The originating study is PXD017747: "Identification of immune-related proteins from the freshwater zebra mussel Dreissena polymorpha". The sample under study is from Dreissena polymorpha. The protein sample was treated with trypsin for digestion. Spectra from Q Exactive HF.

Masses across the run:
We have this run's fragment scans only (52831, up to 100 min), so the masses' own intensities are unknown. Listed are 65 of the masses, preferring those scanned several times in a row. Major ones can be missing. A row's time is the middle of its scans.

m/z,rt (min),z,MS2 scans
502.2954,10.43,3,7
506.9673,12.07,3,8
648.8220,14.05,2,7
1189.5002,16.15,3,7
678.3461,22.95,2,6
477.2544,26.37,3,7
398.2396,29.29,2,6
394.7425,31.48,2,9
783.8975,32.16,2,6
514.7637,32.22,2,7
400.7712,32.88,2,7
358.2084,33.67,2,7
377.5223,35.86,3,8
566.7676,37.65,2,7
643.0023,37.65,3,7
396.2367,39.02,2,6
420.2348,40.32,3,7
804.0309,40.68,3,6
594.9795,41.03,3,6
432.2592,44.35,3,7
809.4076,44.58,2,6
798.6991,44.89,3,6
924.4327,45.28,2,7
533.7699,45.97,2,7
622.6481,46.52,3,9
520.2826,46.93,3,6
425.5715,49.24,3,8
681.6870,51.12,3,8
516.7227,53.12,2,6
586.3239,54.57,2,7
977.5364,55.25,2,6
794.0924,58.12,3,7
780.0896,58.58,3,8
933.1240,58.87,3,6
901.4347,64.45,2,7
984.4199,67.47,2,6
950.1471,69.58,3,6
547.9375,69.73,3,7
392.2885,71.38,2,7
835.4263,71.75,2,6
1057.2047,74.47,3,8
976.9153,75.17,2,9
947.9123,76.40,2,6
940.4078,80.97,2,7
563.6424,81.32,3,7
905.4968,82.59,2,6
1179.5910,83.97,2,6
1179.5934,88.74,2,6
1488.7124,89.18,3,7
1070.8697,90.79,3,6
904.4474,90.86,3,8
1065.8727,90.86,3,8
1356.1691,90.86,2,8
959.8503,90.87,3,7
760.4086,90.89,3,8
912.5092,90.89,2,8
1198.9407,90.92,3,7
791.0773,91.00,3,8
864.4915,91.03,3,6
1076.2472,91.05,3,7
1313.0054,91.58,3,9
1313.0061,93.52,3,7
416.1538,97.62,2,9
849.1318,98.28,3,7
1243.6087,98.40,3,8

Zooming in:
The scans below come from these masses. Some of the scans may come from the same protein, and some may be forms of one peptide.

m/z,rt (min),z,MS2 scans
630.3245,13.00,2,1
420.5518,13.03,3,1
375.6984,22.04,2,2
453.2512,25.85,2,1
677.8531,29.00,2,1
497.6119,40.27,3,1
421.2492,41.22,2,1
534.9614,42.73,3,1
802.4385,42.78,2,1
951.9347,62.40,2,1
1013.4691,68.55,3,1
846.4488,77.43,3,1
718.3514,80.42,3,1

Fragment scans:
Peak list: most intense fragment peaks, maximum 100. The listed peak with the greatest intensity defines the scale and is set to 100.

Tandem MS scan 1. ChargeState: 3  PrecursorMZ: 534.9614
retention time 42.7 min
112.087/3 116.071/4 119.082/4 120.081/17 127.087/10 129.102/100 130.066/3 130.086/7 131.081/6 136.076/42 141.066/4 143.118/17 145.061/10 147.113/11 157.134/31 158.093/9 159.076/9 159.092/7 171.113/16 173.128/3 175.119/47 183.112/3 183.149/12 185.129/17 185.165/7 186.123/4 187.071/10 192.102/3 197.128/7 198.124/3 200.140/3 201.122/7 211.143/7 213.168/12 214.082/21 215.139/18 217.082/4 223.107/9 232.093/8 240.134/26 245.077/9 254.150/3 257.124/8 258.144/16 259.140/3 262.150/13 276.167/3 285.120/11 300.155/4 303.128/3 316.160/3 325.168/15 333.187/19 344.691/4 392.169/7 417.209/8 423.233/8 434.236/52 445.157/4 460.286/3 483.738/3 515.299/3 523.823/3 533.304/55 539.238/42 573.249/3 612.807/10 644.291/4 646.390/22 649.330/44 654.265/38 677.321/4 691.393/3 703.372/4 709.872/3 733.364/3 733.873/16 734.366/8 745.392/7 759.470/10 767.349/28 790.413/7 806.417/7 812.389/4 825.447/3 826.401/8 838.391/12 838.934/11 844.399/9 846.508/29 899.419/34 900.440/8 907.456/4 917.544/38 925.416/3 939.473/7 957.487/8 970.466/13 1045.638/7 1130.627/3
Matches:
1. IADEEKASLIVTGTR | confident
Ion assignments: {"imm R-NH3": 112.087, "a2": 157.134, "y1-NH3": 158.093, "y1": 175.119, "b2": 185.129, "y2-NH3": 259.140, "y2": 276.167, "b3": 300.155, "y3-NH3": 316.160, "y3": 333.187, "y4-NH3": 417.209, "y4": 434.236, "internal ADEE": 445.157, "y5-H2O": 515.299, "y5": 533.304, "y6": 646.390, "y13++": 709.872, "y14++": 745.392, "y7": 759.470, "b8-H2O": 826.401, "b8": 844.399, "y8": 846.508, "y9": 917.544, "b9-H2O": 939.473, "b9": 957.487, "y10": 1045.638}
Probably co-isolated: VASYPEFTR (2+, m/z 535.27): b2 171.113, b3 258.144, y3 423.233, y5 649.330, y6 812.389, y7 899.419, y8 970.466

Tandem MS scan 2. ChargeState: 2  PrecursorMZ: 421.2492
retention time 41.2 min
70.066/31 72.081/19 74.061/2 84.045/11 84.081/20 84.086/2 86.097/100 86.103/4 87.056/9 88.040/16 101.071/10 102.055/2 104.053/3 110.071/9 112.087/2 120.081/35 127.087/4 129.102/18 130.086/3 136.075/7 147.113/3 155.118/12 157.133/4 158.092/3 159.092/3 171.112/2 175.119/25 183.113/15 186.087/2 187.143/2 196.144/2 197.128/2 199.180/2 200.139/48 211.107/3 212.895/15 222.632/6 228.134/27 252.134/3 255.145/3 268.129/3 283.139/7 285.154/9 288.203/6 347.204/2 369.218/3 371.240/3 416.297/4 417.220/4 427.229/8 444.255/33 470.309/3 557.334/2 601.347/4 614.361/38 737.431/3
Matches:
1. NIGTAPLR | doubtful
Ion assignments: {"imm P": 70.066, "imm T": 74.061, "imm L/I": 86.097, "a1": 87.056, "imm R-NH3": 112.087, "y1-NH3": 158.092, "internal IG": 171.112, "y1": 175.119, "a2": 200.139, "b2-NH3": 211.107, "b2": 228.134, "b3-NH3": 268.129, "b3": 285.154, "y2": 288.203, "y5": 557.334, "y6": 614.361}

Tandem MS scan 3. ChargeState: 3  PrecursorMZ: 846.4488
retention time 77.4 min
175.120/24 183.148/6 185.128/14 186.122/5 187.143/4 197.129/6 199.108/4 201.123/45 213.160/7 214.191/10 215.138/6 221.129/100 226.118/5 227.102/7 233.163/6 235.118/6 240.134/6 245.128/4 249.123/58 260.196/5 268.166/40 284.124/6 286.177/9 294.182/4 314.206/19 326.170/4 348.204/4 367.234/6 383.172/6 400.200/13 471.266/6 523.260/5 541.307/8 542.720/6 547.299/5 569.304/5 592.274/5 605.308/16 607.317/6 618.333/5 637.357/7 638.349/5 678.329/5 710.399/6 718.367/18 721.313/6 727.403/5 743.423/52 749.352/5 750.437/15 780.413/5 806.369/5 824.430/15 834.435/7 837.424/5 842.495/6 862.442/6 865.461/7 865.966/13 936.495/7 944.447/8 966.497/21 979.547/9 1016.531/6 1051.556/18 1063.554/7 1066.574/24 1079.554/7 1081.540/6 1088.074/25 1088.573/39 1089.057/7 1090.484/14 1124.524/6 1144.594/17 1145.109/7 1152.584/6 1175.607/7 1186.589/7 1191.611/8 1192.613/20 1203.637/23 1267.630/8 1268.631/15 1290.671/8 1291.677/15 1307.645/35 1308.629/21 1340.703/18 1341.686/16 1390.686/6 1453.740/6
Matches:
1. TFLGSVSDYIIHHSHVPVLVC(cam)R picked at isotope +1 | confident
Ion assignments: {"y1": 175.120, "a2": 221.129, "b2": 249.123, "y4": 547.299, "y12++": 727.403, "y6": 743.423, "y7": 842.495, "y14++": 865.461, "y14++ 13C": 865.966, "y16++": 966.497, "y8": 979.547, "y9": 1066.574, "y19-NH3++": 1079.554, "y19++": 1088.074, "y19++ 13C": 1088.573, "y20++": 1144.594, "y10": 1203.637, "y11": 1340.703}

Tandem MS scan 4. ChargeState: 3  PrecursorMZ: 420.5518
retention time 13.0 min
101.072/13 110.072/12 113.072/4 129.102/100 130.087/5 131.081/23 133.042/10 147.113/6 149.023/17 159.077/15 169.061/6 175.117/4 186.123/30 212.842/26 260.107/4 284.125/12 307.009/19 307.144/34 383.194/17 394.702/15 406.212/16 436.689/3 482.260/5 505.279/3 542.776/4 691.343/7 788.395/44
Matches:
1. TGQGKPGEVVC(cam)K | confident
Ion assignments: {"imm Q": 101.072, "y1-H2O": 129.102, "y1-NH3": 130.087, "a2": 131.081, "imm C(cam)": 133.042, "y1": 147.113, "b2": 159.077, "internal PGE": 284.125, "y2": 307.144, "internal PGEV": 383.194, "y7++": 394.702, "y3": 406.212, "internal PGEVV": 482.260, "y4": 505.279, "y10-NH3++": 542.776, "y6": 691.343, "y7": 788.395}

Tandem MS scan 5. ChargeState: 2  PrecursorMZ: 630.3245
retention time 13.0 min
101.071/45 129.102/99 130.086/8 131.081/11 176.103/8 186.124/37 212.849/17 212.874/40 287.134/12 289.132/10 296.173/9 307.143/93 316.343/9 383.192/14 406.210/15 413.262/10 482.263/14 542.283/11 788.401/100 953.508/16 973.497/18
The same neutral mass as scan 4, in a different charge state and at about the same time. Shared peaks include that scan's y2, y3 and y7.
Matches:
1. TGQGKPGEVVC(cam)K | fairly confident
Ion assignments: {"imm Q": 101.071, "y1-H2O": 129.102, "y1-NH3": 130.086, "a2": 131.081, "internal GK": 186.124, "b3": 287.134, "y2-H2O": 289.132, "y2": 307.143, "internal PGEV": 383.192, "y3": 406.210, "internal PGEVV": 482.263, "y10-H2O++": 542.283, "y7": 788.401, "b10": 953.508, "y9": 973.497}

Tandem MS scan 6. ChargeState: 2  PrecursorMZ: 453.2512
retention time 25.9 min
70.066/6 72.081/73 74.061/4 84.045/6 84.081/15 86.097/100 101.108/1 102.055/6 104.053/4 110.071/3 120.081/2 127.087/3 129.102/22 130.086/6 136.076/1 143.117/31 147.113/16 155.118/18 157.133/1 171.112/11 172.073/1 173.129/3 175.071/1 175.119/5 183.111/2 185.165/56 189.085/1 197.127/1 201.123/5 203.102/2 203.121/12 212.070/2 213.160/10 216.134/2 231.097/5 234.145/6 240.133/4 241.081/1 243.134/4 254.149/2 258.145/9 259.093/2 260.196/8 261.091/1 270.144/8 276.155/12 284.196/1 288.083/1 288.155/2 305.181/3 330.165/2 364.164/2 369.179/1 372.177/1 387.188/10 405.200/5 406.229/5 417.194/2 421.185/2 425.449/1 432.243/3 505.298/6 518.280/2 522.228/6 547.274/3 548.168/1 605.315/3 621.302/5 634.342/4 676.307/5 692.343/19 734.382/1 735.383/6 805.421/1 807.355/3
Matches:
1. GLTEVTASK | confident
Ion assignments: {"imm V": 72.081, "imm T": 74.061, "imm E-H2O": 84.045, "imm K-NH3": 84.081, "imm L/I": 86.097, "imm K": 101.108, "imm E": 102.055, "y1-H2O": 129.102, "y1-NH3": 130.086, "a2": 143.117, "y1": 147.113, "b2": 171.112, "internal VT-CO": 173.129, "internal VT-H2O": 183.111, "internal VT": 201.123, "internal TE-CO": 203.102, "y2-H2O": 216.134, "internal TE": 231.097, "y2": 234.145, "b3-H2O": 254.149, "y3-NH3": 288.155, "y3": 305.181, "internal TEV": 330.165, "y4": 406.229, "y5": 505.298, "y6": 634.342, "y7": 735.383}

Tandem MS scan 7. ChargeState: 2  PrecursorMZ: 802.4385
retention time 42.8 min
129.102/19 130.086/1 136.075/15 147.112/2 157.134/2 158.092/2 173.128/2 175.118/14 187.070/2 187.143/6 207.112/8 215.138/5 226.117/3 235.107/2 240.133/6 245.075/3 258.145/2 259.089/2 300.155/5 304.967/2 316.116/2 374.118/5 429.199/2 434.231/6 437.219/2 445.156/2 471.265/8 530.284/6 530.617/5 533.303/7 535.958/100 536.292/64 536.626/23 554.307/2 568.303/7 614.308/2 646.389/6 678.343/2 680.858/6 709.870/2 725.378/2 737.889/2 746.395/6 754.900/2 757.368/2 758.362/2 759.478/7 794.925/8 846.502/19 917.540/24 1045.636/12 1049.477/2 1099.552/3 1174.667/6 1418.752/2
Matches:
1. IADEEKASLIVTGTR picked at isotope +1 | confident
Ion assignments: {"a2": 157.134, "y1-NH3": 158.092, "y1": 175.118, "internal VTG-H2O": 240.133, "internal VTG": 258.145, "b3": 300.155, "internal ADE": 316.116, "internal DEE": 374.118, "b4": 429.199, "y4": 434.231, "internal ADEE": 445.156, "y5": 533.303, "y6": 646.389, "y13++": 709.870, "b7": 757.368, "y7": 759.478, "y8": 846.502, "y9": 917.540, "y10": 1045.636, "y11": 1174.667, "y13": 1418.752}

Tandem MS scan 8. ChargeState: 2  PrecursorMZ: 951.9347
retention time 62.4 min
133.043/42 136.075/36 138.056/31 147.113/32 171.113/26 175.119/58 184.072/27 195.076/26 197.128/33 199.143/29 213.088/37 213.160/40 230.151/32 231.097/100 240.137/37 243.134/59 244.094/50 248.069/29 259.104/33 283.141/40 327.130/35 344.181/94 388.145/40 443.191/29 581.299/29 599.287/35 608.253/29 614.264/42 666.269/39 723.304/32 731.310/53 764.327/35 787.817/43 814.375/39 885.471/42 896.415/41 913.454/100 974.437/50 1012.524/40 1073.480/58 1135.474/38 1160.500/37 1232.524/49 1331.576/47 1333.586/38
Matches: unknown

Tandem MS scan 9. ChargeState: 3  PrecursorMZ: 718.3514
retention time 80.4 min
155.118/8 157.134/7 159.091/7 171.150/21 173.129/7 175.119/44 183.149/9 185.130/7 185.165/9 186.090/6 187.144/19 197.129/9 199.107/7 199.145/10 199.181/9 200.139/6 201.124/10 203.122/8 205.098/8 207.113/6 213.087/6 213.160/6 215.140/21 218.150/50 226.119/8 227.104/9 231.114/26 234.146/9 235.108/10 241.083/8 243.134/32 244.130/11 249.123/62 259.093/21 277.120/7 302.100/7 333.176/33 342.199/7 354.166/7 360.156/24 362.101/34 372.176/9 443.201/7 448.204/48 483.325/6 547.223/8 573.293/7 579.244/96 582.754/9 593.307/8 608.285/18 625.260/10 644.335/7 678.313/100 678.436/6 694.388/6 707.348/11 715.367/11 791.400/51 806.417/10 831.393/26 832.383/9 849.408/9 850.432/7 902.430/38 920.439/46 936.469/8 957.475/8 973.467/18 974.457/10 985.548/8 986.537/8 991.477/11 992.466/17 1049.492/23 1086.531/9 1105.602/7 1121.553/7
Matches:
1. EFTEDKVAALEELVMDDAK | confident
Ion assignments: {"internal AL-CO": 157.134, "internal AL": 185.130, "internal LV-CO": 185.165, "y2-H2O": 200.139, "y2-NH3": 201.124, "internal LV": 213.160, "internal LE-CO": 215.140, "y2": 218.150, "internal EE-H2O": 241.083, "internal LE": 243.134, "internal DK": 244.130, "a2": 249.123, "internal EE": 259.093, "b2": 277.120, "internal DDA": 302.100, "y3": 333.176, "internal LEE-H2O": 354.166, "b3-H2O": 360.156, "internal MDD": 362.101, "internal LEE": 372.176, "y4": 448.204, "y5": 579.244, "y6": 678.313, "y7": 791.400, "b7-H2O": 831.393, "b7-NH3": 832.383, "b7": 849.408, "b8-H2O": 902.430, "b8": 920.439, "b9-H2O": 973.467, "b9-NH3": 974.457, "b9": 991.477, "y9": 1049.492, "b10-H2O": 1086.531}

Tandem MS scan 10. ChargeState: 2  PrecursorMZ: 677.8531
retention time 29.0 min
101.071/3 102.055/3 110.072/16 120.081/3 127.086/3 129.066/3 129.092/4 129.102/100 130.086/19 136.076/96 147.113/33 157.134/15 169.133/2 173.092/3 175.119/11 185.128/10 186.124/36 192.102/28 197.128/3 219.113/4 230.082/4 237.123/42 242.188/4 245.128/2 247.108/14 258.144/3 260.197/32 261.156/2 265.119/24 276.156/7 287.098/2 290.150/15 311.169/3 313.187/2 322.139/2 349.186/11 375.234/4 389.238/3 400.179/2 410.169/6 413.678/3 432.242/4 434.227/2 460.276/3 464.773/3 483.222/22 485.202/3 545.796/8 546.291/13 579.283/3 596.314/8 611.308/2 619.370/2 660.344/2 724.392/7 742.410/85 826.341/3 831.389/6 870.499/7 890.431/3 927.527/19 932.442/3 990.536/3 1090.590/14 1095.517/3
Matches:
1. YTYGKPVNGDLK | confident
Ion assignments: {"y1-H2O": 129.102, "y1-NH3": 130.086, "imm Y": 136.076, "y1": 147.113, "internal PV-CO": 169.133, "internal GK": 186.124, "internal PV": 197.128, "a2": 237.123, "y2-H2O": 242.188, "b2-H2O": 247.108, "y2": 260.197, "b2": 265.119, "internal NGD": 287.098, "internal PVN": 311.169, "internal TYG": 322.139, "internal YGK": 349.186, "a3": 400.179, "b3-H2O": 410.169, "y4": 432.242, "internal PVNGD": 483.222, "b4": 485.202, "y10++": 545.796, "y5": 546.291, "y11++": 596.314, "y7-H2O": 724.392, "y7": 742.410, "y8": 870.499, "y9": 927.527, "y10": 1090.590, "b10": 1095.517}

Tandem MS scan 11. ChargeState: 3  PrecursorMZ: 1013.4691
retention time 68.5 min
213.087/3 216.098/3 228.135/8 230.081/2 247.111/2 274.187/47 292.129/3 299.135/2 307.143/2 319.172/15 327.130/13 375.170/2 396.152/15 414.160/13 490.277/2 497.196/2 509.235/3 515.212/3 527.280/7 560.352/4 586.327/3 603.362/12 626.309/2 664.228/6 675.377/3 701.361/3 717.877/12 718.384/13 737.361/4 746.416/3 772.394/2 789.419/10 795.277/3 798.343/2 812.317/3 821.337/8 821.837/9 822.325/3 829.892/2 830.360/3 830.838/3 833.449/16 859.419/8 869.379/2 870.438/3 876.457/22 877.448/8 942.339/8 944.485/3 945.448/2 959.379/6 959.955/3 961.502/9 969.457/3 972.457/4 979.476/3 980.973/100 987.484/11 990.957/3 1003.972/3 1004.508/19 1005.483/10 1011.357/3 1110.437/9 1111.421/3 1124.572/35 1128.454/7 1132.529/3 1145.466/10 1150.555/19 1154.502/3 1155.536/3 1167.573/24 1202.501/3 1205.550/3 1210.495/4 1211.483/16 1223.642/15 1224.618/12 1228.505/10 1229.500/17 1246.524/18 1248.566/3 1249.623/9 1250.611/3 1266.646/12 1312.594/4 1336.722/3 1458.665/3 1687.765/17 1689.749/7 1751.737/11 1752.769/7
Matches:
1. QDGGGEHMFSVTPDNSLVYQSADLK(carb)GSR | tentative
Ion assignments: {"a2": 216.098, "y3": 319.172, "internal PDN": 327.130, "internal PDNS": 414.160, "y4": 490.277, "y5-NH3": 586.327, "y5": 603.362, "b7-NH3": 664.228, "y6-NH3": 701.361, "y6": 718.384, "y7-NH3": 772.394, "y7": 789.419, "b8-NH3": 795.277, "b16-H2O++": 821.337, "b16-NH3++": 821.837, "y8-NH3": 859.419, "y8": 876.457, "b9-NH3": 942.339, "b9": 959.379, "y9-NH3": 987.484, "y9": 1004.508, "b11-NH3": 1128.454, "b11": 1145.466, "y10-NH3": 1150.555, "y10": 1167.573, "b12-H2O": 1228.505, "b12-NH3": 1229.500, "b12": 1246.524, "y11-NH3": 1249.623, "y11": 1266.646}

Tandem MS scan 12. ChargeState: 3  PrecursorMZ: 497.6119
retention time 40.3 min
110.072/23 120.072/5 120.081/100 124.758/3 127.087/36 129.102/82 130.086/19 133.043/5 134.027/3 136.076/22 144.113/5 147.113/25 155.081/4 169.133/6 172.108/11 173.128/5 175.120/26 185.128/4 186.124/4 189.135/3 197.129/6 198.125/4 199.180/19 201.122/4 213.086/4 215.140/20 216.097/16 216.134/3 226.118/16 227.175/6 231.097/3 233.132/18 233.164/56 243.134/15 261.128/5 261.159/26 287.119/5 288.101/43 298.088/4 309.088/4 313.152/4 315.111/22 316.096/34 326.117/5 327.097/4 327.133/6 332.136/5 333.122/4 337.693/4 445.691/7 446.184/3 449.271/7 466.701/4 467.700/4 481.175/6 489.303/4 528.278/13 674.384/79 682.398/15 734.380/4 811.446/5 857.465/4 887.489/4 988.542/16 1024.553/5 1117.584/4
Matches:
1. LFIETNVPQSSKK | confident
Ion assignments: {"imm F": 120.081, "y1-H2O": 129.102, "y1-NH3": 130.086, "y1": 147.113, "y4-H2O++": 216.134, "a2": 233.164, "b2": 261.159, "internal PQS": 313.152, "y6++": 337.693, "y4": 449.271, "internal PQSSK": 528.278, "y6": 674.384, "y8": 887.489, "y9": 988.542, "b9-H2O": 1024.553, "y10": 1117.584}

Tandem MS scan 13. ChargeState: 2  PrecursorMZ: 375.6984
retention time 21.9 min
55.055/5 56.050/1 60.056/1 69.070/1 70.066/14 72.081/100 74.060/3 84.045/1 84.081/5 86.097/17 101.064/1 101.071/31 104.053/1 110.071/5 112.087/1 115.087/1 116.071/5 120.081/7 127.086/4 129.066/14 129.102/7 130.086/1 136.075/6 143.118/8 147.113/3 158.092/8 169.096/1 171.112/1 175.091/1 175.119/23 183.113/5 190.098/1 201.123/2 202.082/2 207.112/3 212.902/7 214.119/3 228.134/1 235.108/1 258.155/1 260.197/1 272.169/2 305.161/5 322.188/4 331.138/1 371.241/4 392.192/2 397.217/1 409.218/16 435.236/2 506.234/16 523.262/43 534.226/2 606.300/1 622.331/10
Matches:
1. GAVNSFR | confident
Ion assignments: {"imm V": 72.081, "a2": 101.071, "imm R-NH3": 112.087, "imm F": 120.081, "b2": 129.066, "internal AV-CO": 143.118, "y1-NH3": 158.092, "internal AV": 171.112, "y1": 175.119, "internal NS": 202.082, "internal SF-CO": 207.112, "internal VN": 214.119, "b3": 228.134, "internal SF": 235.108, "y2-NH3": 305.161, "y2": 322.188, "y3-NH3": 392.192, "y3": 409.218, "y4-NH3": 506.234, "y4": 523.262, "y5": 622.331}

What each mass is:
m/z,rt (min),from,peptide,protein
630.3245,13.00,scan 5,TGQGKPGEVVC(cam)K,UspA domain-containing protein (A0A9D4JLN6)
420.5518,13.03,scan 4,TGQGKPGEVVC(cam)K,UspA domain-containing protein (A0A9D4JLN6)
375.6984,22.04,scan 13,GAVNSFR,Alpha-2-macroglobulin (A0A9D4K7I7)
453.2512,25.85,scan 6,GLTEVTASK,Nucleolar protein 56 (A0A9D4IVS5)
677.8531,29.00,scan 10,YTYGKPVNGDLK,Alpha-2-macroglobulin (A0A9D4K7I7)
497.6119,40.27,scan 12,LFIETNVPQSSKK,Nucleolar protein 56 (A0A9D4IVS5)
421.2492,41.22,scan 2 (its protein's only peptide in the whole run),NIGTAPLR (only a guess),"Uncharacterized protein (A0A9D4GCG2), if the peptide is right (rests on one peptide)"
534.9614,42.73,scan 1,IADEEKASLIVTGTR,UspA domain-containing protein (A0A9D4JLN6)
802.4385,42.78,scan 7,IADEEKASLIVTGTR picked at isotope +1,UspA domain-containing protein (A0A9D4JLN6)
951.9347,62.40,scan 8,no label,-
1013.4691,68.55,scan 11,QDGGGEHMFSVTPDNSLVYQSADLK(carb)GSR (only a guess),"Alpha-2-macroglobulin (A0A9D4K7I7), if the peptide is right"
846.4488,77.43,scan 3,TFLGSVSDYIIHHSHVPVLVC(cam)R picked at isotope +1,UspA domain-containing protein (A0A9D4JLN6)
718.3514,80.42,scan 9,EFTEDKVAALEELVMDDAK,Nucleolar protein 56 (A0A9D4IVS5)

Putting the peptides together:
- Scans 1, 3, 4, 5 and 7: 3 peptides of UspA domain-containing protein (DPMN_118415, A0A9D4JLN6). These scans cover residues 67-93 and 101-122 of its 126 residues.
- Scans 6, 9 and 12: 3 peptides of Nucleolar protein 56 (DPMN_168281, A0A9D4IVS5). These scans cover residues 79-91, 138-146 and 225-243 of its 538 residues.
- Scans 10 and 13: 2 peptides of Alpha-2-macroglobulin (DPMN_107739, A0A9D4K7I7). These scans cover residues 272-283 and 801-807 of its 1786 residues. Scan 11 may belong here too.